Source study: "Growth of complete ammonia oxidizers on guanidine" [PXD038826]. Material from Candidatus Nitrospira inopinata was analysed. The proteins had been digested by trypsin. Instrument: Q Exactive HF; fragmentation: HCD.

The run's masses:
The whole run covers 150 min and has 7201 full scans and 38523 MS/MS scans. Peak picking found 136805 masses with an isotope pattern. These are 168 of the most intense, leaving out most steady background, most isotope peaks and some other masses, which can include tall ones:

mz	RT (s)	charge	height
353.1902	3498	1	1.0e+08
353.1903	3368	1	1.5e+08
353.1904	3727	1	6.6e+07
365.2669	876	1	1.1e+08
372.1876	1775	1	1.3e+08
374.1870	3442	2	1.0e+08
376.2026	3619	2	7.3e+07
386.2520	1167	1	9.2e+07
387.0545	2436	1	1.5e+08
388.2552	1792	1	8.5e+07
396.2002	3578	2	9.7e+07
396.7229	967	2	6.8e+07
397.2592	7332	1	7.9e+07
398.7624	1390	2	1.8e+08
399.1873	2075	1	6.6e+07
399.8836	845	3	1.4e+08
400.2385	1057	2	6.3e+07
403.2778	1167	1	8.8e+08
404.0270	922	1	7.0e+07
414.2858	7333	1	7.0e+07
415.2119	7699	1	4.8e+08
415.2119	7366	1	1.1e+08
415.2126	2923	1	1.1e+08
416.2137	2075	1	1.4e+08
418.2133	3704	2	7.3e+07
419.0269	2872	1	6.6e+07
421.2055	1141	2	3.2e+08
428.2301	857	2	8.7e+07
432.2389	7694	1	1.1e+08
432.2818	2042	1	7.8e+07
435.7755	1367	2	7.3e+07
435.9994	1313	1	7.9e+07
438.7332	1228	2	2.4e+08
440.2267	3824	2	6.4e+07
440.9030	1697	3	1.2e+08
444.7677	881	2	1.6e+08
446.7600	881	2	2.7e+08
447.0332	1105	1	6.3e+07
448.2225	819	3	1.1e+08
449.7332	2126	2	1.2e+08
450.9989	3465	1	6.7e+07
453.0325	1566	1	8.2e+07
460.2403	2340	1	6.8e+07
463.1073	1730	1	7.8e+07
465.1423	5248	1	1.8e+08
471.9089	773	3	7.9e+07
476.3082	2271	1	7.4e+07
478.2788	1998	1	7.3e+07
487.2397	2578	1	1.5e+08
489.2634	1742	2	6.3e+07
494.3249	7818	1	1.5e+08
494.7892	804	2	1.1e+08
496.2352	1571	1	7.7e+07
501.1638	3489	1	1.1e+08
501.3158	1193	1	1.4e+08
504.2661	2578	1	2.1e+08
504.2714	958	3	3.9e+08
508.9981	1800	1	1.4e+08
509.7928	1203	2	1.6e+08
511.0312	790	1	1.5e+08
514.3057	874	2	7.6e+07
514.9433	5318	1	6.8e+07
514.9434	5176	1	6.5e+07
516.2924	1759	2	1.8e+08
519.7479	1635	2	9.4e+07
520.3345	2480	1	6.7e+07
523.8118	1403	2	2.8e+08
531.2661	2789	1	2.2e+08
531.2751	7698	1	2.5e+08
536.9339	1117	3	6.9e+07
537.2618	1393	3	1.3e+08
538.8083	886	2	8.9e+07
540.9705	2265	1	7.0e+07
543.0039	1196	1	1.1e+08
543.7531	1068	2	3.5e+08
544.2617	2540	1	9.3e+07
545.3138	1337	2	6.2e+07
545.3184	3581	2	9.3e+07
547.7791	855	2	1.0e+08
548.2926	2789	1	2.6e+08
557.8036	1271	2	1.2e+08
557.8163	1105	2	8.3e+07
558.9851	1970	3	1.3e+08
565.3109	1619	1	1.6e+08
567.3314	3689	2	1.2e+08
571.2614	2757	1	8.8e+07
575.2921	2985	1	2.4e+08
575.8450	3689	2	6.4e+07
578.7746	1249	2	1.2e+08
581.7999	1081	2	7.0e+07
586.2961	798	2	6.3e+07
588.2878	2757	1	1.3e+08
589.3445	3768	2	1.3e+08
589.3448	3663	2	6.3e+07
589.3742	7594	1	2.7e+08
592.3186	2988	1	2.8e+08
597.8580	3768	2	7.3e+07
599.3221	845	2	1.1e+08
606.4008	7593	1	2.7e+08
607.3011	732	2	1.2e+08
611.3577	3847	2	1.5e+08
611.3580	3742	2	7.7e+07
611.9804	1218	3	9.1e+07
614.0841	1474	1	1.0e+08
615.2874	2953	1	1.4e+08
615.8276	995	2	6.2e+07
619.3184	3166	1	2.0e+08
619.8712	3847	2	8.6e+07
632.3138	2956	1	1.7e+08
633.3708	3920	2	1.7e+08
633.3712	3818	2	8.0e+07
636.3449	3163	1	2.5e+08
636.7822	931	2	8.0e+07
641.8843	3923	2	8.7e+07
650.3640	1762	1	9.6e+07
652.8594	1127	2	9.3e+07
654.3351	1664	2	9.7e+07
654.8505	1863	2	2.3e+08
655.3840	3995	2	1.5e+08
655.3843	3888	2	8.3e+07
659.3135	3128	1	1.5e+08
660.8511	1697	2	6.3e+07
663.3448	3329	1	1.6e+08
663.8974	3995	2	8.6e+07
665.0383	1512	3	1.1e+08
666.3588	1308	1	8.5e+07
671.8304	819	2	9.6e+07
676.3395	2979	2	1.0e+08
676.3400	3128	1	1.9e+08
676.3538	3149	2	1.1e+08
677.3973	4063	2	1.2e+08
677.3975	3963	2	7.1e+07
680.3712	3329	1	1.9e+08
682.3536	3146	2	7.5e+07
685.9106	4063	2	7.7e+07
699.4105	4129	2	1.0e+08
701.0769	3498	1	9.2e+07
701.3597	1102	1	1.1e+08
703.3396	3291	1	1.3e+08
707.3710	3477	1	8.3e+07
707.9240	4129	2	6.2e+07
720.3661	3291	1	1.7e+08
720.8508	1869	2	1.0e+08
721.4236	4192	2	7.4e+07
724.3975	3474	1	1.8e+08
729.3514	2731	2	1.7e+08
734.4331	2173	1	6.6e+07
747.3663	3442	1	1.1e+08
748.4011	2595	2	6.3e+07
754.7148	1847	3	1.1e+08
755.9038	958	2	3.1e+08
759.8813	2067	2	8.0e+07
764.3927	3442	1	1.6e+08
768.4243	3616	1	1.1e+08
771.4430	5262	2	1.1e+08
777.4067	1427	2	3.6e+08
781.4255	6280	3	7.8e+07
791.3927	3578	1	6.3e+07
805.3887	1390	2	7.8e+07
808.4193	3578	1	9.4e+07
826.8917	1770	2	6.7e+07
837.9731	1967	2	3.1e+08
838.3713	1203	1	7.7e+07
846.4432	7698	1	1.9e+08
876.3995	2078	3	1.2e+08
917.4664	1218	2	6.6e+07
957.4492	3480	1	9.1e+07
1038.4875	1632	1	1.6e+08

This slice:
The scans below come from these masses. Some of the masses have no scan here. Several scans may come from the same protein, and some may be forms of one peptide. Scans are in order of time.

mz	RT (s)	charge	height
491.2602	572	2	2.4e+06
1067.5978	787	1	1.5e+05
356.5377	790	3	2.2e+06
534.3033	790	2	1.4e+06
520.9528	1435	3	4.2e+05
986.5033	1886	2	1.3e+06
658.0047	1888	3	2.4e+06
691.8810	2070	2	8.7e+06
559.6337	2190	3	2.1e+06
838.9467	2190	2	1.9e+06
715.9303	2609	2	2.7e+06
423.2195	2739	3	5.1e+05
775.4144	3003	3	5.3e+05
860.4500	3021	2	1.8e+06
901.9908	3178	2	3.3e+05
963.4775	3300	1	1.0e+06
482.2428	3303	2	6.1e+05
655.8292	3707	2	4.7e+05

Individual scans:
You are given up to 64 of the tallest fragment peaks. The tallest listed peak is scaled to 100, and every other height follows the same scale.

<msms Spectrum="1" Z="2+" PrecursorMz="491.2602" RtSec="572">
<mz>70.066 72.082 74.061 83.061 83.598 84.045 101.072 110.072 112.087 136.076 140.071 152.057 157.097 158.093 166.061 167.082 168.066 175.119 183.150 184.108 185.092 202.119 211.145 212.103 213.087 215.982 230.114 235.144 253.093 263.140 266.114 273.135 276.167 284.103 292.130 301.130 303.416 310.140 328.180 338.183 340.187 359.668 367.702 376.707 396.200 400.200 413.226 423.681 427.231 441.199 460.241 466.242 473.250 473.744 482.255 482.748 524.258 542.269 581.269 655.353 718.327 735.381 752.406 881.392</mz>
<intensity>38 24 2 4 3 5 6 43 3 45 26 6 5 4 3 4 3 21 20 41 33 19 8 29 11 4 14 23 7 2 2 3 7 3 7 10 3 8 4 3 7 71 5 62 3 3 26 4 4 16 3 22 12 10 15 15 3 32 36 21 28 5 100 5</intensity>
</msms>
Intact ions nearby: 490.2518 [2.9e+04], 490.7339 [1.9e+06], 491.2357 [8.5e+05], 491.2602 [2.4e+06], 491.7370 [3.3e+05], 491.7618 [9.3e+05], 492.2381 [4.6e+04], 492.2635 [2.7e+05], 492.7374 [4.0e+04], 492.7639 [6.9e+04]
Best candidate: QTPLEHTR [high]
Labelled peaks: {"y1": 175.12, "y2": 276.17, "y3": 413.23, "y4": 542.27, "y5": 655.35, "y5++": 328.18, "y6": 752.41, "y6++": 376.71, "y7++": 427.23, "b2": 230.11, "y1-NH3": 158.09, "y3-NH3": 396.20, "y4-H2O": 524.26, "y6-NH3": 735.38, "y6-H2O++": 367.70, "b2-H2O": 212.10, "b2-NH3": 213.09, "b3-NH3": 310.14, "a1": 101.07, "a2": 202.12, "prec-H2O++": 482.26, "prec-NH3++": 482.75, "internal PL-CO": 183.15, "internal PL": 211.15, "internal PLE": 340.19, "P immonium": 70.07, "T immonium": 74.06, "E-H2O immonium": 84.05, "H immonium": 110.07, "R-NH3 immonium": 112.09}
Probable co-eluting peptide: VYHDQYR [z=2] - b2 263.14, y2 338.18, b3 400.20, y3 466.24, y4 581.27, y5 718.33, y6 881.39

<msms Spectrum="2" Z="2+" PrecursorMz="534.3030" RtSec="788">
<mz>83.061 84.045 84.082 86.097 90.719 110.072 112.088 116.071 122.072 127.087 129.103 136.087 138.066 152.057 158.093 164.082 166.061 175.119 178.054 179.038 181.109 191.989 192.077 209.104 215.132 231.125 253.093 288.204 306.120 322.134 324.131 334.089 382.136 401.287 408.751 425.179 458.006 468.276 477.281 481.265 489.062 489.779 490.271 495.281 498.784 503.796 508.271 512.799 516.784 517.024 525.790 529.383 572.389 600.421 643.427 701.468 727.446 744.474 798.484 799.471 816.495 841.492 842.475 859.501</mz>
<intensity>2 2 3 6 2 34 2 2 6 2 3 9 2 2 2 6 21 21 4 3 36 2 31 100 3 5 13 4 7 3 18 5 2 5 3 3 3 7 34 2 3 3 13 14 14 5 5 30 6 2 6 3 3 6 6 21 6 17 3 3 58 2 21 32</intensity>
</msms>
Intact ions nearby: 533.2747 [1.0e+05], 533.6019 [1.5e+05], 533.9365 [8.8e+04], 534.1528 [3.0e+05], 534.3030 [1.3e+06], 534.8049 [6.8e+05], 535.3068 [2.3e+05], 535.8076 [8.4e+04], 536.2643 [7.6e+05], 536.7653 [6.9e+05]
Best candidate: AHDTAK(carb)LIR [fairly high]
Labelled peaks: {"y1": 175.12, "y2": 288.20, "y3": 401.29, "y4": 572.39, "y5": 643.43, "y6": 744.47, "y7": 859.50, "y8++": 498.78, "b2": 209.10, "b3": 324.13, "b4": 425.18, "y1-NH3": 158.09, "y6-NH3": 727.45, "y7-H2O": 841.49, "y7-NH3": 842.48, "y8-H2O++": 489.78, "y8-NH3++": 490.27, "b3-H2O": 306.12, "a2": 181.11, "prec-NH3++": 525.79, "internal HD": 253.09, "L/I immonium": 86.10, "H immonium": 110.07, "R-NH3 immonium": 112.09}

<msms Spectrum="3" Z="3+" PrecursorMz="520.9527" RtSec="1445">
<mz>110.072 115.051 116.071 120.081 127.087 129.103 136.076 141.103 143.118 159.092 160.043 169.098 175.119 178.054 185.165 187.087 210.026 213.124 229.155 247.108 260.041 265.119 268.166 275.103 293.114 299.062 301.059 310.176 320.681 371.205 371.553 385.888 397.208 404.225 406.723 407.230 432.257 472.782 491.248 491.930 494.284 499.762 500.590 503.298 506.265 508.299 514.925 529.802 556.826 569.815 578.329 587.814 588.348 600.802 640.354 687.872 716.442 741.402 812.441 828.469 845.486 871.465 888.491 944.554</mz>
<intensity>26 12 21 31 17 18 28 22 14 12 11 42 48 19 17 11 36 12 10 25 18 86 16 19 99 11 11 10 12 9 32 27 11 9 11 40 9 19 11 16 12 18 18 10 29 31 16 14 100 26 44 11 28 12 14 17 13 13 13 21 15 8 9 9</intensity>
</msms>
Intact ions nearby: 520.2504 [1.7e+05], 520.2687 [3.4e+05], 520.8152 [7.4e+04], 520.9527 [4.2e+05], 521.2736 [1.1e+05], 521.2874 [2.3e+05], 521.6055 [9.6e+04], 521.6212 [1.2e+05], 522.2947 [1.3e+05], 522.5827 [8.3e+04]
Best candidate: none found

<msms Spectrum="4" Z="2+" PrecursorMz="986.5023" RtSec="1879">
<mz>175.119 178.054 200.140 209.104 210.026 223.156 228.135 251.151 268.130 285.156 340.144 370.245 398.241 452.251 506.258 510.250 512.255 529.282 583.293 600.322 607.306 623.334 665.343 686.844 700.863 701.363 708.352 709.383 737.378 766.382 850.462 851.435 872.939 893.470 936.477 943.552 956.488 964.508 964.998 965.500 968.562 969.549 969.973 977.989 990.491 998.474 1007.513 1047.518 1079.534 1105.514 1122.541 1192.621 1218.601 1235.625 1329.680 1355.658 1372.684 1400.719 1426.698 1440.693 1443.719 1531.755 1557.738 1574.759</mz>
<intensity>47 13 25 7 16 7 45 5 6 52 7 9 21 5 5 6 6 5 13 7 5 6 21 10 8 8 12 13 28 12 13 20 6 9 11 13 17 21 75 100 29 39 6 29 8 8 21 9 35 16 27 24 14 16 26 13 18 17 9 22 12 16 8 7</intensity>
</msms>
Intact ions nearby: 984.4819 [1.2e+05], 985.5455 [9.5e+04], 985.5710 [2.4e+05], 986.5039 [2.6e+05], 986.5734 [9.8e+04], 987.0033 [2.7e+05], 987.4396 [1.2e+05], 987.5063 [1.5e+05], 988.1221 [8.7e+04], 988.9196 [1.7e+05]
Best candidate: NIGIMAHIDAGK(carb)TTTTER [fairly high]
Labelled peaks: {"y1": 175.12, "y4": 506.26, "y5": 607.31, "y6": 708.35, "y8": 936.48, "y9": 1007.51, "y10": 1122.54, "y11": 1235.63, "y12": 1372.68, "y12++": 686.84, "y13": 1443.72, "y14": 1574.76, "y16++": 872.94, "b2": 228.14, "b3": 285.16, "b4": 398.24, "b5": 529.28, "b6": 600.32, "b7": 737.38, "b8": 850.46, "y9-NH3": 990.49, "y10-NH3": 1105.51, "y11-NH3": 1218.60, "y12-NH3": 1355.66, "y13-NH3": 1426.70, "y14-NH3": 1557.74, "b3-NH3": 268.13, "b5-NH3": 512.26, "b6-NH3": 583.29, "b10-NH3++": 510.25, "a2": 200.14, "a4": 370.25, "a7": 709.38, "prec-NH3++": 977.99, "internal AH": 209.10, "internal HI-CO": 223.16, "internal HI": 251.15, "internal MAH": 340.14}

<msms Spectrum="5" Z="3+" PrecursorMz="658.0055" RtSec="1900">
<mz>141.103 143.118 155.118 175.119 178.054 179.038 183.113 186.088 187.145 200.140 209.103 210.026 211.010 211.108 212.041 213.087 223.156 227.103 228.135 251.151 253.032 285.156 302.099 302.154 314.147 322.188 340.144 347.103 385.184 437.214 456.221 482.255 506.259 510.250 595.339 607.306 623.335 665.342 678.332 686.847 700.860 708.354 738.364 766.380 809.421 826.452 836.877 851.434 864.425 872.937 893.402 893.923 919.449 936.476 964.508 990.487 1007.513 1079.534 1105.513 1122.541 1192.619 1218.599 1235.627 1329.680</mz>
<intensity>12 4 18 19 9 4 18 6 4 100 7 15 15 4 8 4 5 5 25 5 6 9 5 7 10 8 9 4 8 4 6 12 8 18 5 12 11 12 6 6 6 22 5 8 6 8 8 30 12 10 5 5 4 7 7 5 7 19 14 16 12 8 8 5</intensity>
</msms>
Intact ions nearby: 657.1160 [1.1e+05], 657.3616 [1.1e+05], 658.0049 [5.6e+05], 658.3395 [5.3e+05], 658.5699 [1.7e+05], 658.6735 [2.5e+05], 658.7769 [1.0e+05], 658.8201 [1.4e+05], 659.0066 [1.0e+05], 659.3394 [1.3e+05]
The same neutral mass and time as scan 4, whose y5, y6, y8, y9, y10, y11, y12++ and y16++ recur. So it is probably the same peptide, though this scan can't settle it alone.
Best candidate: none found

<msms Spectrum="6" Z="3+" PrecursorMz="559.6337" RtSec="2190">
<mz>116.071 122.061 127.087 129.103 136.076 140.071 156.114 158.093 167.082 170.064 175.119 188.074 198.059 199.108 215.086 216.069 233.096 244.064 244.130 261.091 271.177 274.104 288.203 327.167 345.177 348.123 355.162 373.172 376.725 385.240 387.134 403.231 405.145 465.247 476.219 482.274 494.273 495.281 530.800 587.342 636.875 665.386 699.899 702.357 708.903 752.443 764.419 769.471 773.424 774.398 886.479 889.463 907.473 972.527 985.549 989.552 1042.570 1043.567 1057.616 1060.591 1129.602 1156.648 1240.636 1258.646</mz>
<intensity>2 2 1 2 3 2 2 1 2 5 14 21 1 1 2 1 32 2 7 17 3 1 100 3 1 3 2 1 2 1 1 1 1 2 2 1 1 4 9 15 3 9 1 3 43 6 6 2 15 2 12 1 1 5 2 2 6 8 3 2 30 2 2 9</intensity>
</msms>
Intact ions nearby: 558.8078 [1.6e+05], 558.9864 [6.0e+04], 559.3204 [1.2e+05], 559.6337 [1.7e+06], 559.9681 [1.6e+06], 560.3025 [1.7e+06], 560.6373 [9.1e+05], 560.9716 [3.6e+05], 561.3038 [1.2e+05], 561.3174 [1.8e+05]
Best candidate: MESGVIAGYPLRDIR [high]
Labelled peaks: {"y1": 175.12, "y2": 288.20, "y3": 403.23, "y6": 769.47, "y6++": 385.24, "y8": 989.55, "y8++": 495.28, "y9": 1060.59, "y9++": 530.80, "y10++": 587.34, "y11++": 636.88, "y12++": 665.39, "y13++": 708.90, "y14++": 773.42, "b2": 261.09, "b3": 348.12, "b4": 405.15, "y1-NH3": 158.09, "y2-NH3": 271.18, "y6-NH3": 752.44, "y6-NH3++": 376.73, "y8-NH3": 972.53, "y9-NH3": 1043.57, "y10-NH3": 1156.65, "y13-H2O++": 699.90, "y14-H2O++": 764.42, "b4-H2O": 387.13, "a2": 233.10, "internal SGV": 244.13, "internal ESG": 274.10, "internal ESGV": 373.17, "internal PLRD": 482.27, "Y immonium": 136.08}

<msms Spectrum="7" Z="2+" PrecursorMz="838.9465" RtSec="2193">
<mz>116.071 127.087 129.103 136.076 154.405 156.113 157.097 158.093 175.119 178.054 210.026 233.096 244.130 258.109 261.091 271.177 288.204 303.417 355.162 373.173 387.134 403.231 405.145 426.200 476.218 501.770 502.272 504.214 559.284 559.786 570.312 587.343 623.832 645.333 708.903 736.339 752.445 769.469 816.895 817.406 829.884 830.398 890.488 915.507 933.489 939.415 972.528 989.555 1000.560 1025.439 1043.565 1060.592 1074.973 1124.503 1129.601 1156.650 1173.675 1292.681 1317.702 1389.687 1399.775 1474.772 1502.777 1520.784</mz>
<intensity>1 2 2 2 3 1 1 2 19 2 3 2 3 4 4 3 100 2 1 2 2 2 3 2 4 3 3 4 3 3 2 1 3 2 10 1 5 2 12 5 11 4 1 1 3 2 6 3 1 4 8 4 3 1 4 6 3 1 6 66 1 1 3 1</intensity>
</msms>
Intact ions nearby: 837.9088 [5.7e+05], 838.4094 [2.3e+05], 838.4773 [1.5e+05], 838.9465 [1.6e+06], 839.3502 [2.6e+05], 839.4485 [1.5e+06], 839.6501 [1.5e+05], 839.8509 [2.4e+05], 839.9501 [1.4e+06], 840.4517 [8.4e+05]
The same neutral mass as scan 6, in a different charge state and at about the same time. Recurring here: scan 6's y1, y2, y3, y6, y8, y9, y10++ and y13++.
Best candidate: MESGVIAGYPLRDIR [high]
Labelled peaks: {"y1": 175.12, "y2": 288.20, "y3": 403.23, "y6": 769.47, "y8": 989.56, "y9": 1060.59, "y10": 1173.68, "y10++": 587.34, "y13++": 708.90, "b2": 261.09, "b4": 405.15, "b5": 504.21, "b13": 1389.69, "b14": 1502.78, "y1-NH3": 158.09, "y2-NH3": 271.18, "y6-NH3": 752.45, "y7-NH3": 915.51, "y8-NH3": 972.53, "y9-NH3": 1043.57, "y10-NH3": 1156.65, "y13-NH3": 1399.78, "b4-H2O": 387.13, "a2": 233.10, "a5": 476.22, "a14": 1474.77, "internal GV-CO": 129.10, "internal GV": 157.10, "internal SGV": 244.13, "internal ESGV": 373.17, "Y immonium": 136.08}

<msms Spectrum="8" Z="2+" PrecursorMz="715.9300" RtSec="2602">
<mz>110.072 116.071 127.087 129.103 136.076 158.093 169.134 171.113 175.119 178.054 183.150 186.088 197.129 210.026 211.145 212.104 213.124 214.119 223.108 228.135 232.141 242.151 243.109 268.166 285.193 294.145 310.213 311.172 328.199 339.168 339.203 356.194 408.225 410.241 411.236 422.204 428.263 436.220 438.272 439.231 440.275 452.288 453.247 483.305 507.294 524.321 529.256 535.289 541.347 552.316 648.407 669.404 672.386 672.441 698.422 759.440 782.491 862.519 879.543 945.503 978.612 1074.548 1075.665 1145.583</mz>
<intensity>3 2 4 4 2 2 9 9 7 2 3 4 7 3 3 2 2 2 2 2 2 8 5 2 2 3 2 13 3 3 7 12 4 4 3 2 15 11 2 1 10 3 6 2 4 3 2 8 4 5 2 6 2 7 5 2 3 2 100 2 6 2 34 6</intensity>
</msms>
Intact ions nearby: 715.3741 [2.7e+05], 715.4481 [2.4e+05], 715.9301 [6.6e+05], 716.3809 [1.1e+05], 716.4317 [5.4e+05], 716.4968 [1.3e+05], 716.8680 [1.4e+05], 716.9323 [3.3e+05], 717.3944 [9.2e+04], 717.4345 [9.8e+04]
Best candidate: LGANPVPIQIPVGR [high]
Labelled peaks: {"y1": 175.12, "y2": 232.14, "y4": 428.26, "y5": 541.35, "y6": 669.40, "y7": 782.49, "y8": 879.54, "y8++": 440.28, "y9": 978.61, "y10": 1075.67, "b2": 171.11, "b3": 242.15, "b4": 356.19, "b5": 453.25, "b6": 552.32, "y1-NH3": 158.09, "y4-NH3": 411.24, "y5-NH3": 524.32, "y8-NH3": 862.52, "b4-NH3": 339.17, "b5-NH3": 436.22, "b6-NH3": 535.29, "a4": 328.20, "internal PV-CO": 169.13, "internal PI-CO": 183.15, "internal AN": 186.09, "internal PV": 197.13, "internal PI": 211.15, "internal NP": 212.10, "internal GAN": 243.11, "internal VPI": 310.21, "internal NPV": 311.17, "internal PIQ": 339.20, "internal NPVP": 408.23, "internal VPIQ": 438.27, "internal PIQI": 452.29, "internal PVPIQI": 648.41}

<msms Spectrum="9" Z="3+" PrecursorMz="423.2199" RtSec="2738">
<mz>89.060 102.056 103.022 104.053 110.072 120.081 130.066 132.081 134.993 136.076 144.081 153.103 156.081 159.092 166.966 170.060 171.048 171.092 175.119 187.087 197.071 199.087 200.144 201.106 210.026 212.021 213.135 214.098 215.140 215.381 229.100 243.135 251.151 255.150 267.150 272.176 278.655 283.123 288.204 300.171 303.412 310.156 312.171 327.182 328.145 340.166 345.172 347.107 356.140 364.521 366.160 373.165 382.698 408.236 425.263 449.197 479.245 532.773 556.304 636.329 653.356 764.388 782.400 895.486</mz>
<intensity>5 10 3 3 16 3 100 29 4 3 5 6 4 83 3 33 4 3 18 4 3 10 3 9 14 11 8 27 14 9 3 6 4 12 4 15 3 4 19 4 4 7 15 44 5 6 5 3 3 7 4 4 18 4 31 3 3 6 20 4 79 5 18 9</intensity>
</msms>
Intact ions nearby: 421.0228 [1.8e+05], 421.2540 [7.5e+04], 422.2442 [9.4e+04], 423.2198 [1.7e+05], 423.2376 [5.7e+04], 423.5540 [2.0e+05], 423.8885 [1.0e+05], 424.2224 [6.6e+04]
Best candidate: WWLEPMHLR [high]
Labelled peaks: {"y1": 175.12, "y2": 288.20, "y3": 425.26, "y3++": 213.14, "y4": 556.30, "y4++": 278.66, "y5": 653.36, "y5++": 327.18, "y6": 782.40, "y7": 895.49, "b2": 373.17, "y3-NH3": 408.24, "y5-NH3": 636.33, "y6-H2O": 764.39, "y6-H2O++": 382.70, "y8-NH3++": 532.77, "a2": 345.17, "internal PM-CO": 201.11, "internal LE-CO": 215.14, "internal PM": 229.10, "internal LE": 243.14, "internal HL": 251.15, "internal WL-CO": 272.18, "internal WL": 300.17, "internal PMH": 366.16, "internal PMHL": 479.25, "E immonium": 102.06, "M immonium": 104.05, "H immonium": 110.07, "W immonium": 159.09}

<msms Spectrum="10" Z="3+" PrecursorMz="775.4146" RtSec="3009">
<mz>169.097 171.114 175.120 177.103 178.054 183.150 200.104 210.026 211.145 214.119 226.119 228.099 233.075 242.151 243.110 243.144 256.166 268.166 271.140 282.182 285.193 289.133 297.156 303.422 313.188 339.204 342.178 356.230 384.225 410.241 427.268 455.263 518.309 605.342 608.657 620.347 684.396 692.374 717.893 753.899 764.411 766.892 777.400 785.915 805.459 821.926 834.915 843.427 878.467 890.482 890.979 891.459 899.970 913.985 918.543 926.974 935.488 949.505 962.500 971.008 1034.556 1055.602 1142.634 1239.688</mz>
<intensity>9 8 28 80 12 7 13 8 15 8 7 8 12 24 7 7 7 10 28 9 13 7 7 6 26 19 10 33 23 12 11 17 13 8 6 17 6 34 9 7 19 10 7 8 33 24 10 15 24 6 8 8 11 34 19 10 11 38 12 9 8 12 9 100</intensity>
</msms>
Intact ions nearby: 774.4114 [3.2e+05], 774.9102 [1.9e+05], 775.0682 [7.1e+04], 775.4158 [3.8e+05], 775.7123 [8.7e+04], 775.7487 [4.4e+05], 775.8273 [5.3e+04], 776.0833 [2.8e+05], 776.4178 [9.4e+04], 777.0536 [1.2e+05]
Best candidate: AAAGLAALDC(cam)K(carb)PSHLISSPFVR [medium]
Labelled peaks: {"y1": 175.12, "y4": 518.31, "y5": 605.34, "y6": 692.37, "y7": 805.46, "y8": 918.54, "y9": 1055.60, "y10": 1142.63, "y11": 1239.69, "y11++": 620.35, "y13++": 785.92, "y14++": 843.43, "y15++": 899.97, "y16++": 935.49, "y17++": 971.01, "b3": 214.12, "b4": 271.14, "b5": 384.23, "b6": 455.26, "y13-NH3++": 777.40, "y14-NH3++": 834.92, "y15-NH3++": 891.46, "y16-NH3++": 926.97, "y17-NH3++": 962.50, "a4": 243.14, "a5": 356.23, "a6": 427.27, "internal GL": 171.11, "internal AAG": 200.10, "internal AGL": 242.15, "internal LAA": 256.17, "internal AAGL": 313.19}

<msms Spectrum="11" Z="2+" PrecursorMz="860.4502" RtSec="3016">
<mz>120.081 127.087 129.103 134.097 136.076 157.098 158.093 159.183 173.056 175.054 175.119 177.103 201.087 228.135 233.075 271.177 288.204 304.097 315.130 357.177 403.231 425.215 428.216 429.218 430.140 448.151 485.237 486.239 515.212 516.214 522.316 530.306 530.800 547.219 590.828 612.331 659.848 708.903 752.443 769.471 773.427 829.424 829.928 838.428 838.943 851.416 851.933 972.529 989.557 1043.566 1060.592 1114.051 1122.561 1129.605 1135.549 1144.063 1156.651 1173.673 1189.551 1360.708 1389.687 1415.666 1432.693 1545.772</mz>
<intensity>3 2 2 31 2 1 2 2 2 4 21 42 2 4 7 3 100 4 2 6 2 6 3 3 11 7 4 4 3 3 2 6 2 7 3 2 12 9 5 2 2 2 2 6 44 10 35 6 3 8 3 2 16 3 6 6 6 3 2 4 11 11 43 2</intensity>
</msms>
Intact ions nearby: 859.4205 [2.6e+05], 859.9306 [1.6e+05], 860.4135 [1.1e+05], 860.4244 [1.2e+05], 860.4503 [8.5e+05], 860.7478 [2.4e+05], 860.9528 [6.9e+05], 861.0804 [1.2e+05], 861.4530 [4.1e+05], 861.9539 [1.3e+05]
Relative to scan 6, this peptide measures about 43.01 Da heavier. The peaks in common include that scan's y2, y3, y6, y8, y9, y9++, y13++ and y14++. Moved by the same mass: scan 6's b2 to 304.10, b4 to 448.15.
Best candidate: (carb)-MESGVIAGYPLRDIR [fairly high]
Labelled peaks: {"y1": 175.12, "y2": 288.20, "y3": 403.23, "y6": 769.47, "y8": 989.56, "y9": 1060.59, "y9++": 530.80, "y10": 1173.67, "y13++": 708.90, "y14++": 773.43, "b1": 175.05, "b2": 304.10, "b4": 448.15, "b5": 547.22, "b13": 1432.69, "b14": 1545.77, "y1-NH3": 158.09, "y2-NH3": 271.18, "y6-NH3": 752.44, "y8-NH3": 972.53, "y9-NH3": 1043.57, "y10-NH3": 1156.65, "b4-H2O": 430.14, "b13-NH3": 1415.67, "prec-NH3++": 851.93, "internal GV-CO": 129.10, "internal GV": 157.10, "internal YPLR": 530.31, "Y immonium": 136.08}

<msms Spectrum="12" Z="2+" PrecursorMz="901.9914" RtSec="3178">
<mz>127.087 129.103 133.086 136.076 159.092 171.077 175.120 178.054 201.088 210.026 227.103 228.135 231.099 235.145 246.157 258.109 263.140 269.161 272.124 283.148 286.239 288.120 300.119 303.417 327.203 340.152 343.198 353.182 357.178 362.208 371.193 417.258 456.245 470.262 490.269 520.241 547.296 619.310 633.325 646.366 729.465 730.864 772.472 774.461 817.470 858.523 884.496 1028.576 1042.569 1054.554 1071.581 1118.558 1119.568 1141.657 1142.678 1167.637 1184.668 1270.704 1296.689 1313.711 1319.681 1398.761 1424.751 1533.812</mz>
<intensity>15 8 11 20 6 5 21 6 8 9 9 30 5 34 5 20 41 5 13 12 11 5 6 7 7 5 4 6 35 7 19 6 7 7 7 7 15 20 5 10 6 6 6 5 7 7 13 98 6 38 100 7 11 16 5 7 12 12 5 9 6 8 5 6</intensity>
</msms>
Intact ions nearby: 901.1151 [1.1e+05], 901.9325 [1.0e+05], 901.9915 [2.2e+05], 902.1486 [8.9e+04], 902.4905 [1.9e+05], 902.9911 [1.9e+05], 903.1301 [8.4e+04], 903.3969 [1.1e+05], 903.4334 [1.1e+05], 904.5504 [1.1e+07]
Best candidate: YVVQEIPSDLLEK(carb)AR [fairly high]
Labelled peaks: {"y1": 175.12, "y2": 246.16, "y3": 417.26, "y6": 772.47, "y9": 1071.58, "y10": 1184.67, "y11": 1313.71, "b2": 263.14, "b3": 362.21, "b4": 490.27, "b5": 619.31, "y9-NH3": 1054.55, "y10-NH3": 1167.64, "y11-NH3": 1296.69, "y12-NH3": 1424.75, "a2": 235.15, "internal PSD": 300.12, "internal VVQ": 327.20, "internal QEI-H2O": 353.18, "internal VQE": 357.18, "internal QEI": 371.19, "internal VVQE": 456.25, "internal VQEI": 470.26, "Y immonium": 136.08}

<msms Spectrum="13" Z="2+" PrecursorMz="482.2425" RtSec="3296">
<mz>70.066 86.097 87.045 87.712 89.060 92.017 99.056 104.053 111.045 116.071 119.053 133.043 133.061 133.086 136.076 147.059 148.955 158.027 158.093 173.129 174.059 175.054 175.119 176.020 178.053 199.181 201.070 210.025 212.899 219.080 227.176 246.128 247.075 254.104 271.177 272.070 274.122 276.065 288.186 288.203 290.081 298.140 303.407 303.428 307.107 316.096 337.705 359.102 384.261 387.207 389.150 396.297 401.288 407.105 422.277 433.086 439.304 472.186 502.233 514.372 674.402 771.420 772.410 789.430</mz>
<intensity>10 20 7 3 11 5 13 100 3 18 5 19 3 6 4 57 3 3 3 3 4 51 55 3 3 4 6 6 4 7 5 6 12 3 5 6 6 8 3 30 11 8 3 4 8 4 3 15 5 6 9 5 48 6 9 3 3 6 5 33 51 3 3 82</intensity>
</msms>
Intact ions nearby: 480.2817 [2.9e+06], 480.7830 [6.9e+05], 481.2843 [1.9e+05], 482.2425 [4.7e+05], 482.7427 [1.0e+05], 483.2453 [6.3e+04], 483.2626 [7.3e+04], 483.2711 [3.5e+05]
Best candidate: (carb)-MDC(cam)LLIR [fairly high]
Labelled peaks: {"y1": 175.12, "y2": 288.20, "y3": 401.29, "y4": 514.37, "y5": 674.40, "y5++": 337.71, "y6": 789.43, "b1": 175.05, "b2": 290.08, "y1-NH3": 158.09, "y2-NH3": 271.18, "y3-NH3": 384.26, "y6-H2O": 771.42, "y6-NH3": 772.41, "b2-H2O": 272.07, "a1": 147.06, "internal LL-CO": 199.18, "internal LL": 227.18, "internal C(cam)L-CO": 246.13, "internal C(cam)L": 274.12, "internal DC(cam)": 276.07, "internal C(cam)LL": 387.21, "internal DC(cam)L": 389.15, "internal DC(cam)LL": 502.23, "L/I immonium": 86.10, "M immonium": 104.05, "C(cam) immonium": 133.04}

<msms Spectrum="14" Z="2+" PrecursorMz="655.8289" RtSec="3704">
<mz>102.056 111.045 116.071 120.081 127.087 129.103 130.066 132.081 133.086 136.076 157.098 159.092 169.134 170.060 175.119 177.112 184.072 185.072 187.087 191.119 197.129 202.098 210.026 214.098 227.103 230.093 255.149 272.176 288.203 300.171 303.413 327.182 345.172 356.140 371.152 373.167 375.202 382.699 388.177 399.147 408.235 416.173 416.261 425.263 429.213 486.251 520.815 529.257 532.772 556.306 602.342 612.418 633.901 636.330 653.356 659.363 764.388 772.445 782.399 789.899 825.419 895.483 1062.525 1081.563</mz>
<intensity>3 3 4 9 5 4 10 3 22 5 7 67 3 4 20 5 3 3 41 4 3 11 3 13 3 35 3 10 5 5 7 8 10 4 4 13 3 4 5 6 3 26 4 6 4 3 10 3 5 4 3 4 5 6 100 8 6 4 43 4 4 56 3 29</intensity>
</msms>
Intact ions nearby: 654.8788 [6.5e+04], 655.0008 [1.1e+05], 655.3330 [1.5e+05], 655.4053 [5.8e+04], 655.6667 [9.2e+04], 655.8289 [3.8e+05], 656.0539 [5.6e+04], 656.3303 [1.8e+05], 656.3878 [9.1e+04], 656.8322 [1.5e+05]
Against scan 9, this peptide measures about 43.01 Da heavier. Recurring here: scan 9's y1, y2, y3, y4, y5, y5++, y6 and y7. Moved by the same mass: that scan's b2 to 416.17.
Best candidate: (carb)-WWLEPMHLR [fairly high]
Labelled peaks: {"y1": 175.12, "y2": 288.20, "y3": 425.26, "y4": 556.31, "y5": 653.36, "y5++": 327.18, "y6": 782.40, "y7": 895.48, "y8": 1081.56, "b1": 230.09, "b2": 416.17, "b3": 529.26, "y3-NH3": 408.24, "y5-NH3": 636.33, "y6-H2O": 764.39, "y6-H2O++": 382.70, "y8-NH3++": 532.77, "a1": 202.10, "a2": 388.18, "internal EP": 227.10, "internal WL-CO": 272.18, "internal WL": 300.17, "internal WLE": 429.21, "E immonium": 102.06, "W immonium": 159.09}

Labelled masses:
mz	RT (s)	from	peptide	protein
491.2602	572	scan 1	QTPLEHTR	fusA
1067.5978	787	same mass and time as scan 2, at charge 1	AHDTAK(carb)LIR	Phosphohistidine phosphatase SixA (A0A0S4KZY8)
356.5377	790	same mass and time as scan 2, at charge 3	AHDTAK(carb)LIR	Phosphohistidine phosphatase SixA (A0A0S4KZY8)
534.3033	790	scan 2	AHDTAK(carb)LIR	Phosphohistidine phosphatase SixA (A0A0S4KZY8)
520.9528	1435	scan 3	not assigned	-
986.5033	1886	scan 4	NIGIMAHIDAGK(carb)TTTTER	fusA
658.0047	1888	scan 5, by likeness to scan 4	NIGIMAHIDAGK(carb)TTTTER	fusA
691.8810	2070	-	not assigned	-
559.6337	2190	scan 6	MESGVIAGYPLRDIR	fusA
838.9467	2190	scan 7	MESGVIAGYPLRDIR	fusA
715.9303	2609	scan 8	LGANPVPIQIPVGR	fusA
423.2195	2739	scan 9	WWLEPMHLR	Phosphohistidine phosphatase SixA (A0A0S4KZY8)
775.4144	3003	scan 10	AAAGLAALDC(cam)K(carb)PSHLISSPFVR (uncertain)	Phosphohistidine phosphatase SixA (A0A0S4KZY8), if the peptide is right
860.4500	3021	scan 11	(carb)-MESGVIAGYPLRDIR	fusA
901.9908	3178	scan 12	YVVQEIPSDLLEK(carb)AR	fusA
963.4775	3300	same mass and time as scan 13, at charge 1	(carb)-MDC(cam)LLIR	Phosphohistidine phosphatase SixA (A0A0S4KZY8)
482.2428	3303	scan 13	(carb)-MDC(cam)LLIR	Phosphohistidine phosphatase SixA (A0A0S4KZY8)
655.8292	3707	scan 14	(carb)-WWLEPMHLR	Phosphohistidine phosphatase SixA (A0A0S4KZY8)

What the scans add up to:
- Scans 1, 4, 6, 7, 8, 11 and 12: 5 peptides of Elongation factor G (fusA, A0A0S4KTS3, Candidatus Nitrospira). These scans cover residues 4-29, 155-168, 195-209 and 549-563 of its 693 residues.
- Scans 2, 9, 13 and 14: 3 peptides of Phosphohistidine phosphatase SixA (NITINOP_2310, A0A0S4KZY8, Candidatus Nitrospira). These scans cover residues 1-7, 59-67 and 154-162 of its 169 residues. Scan 10 may belong here too.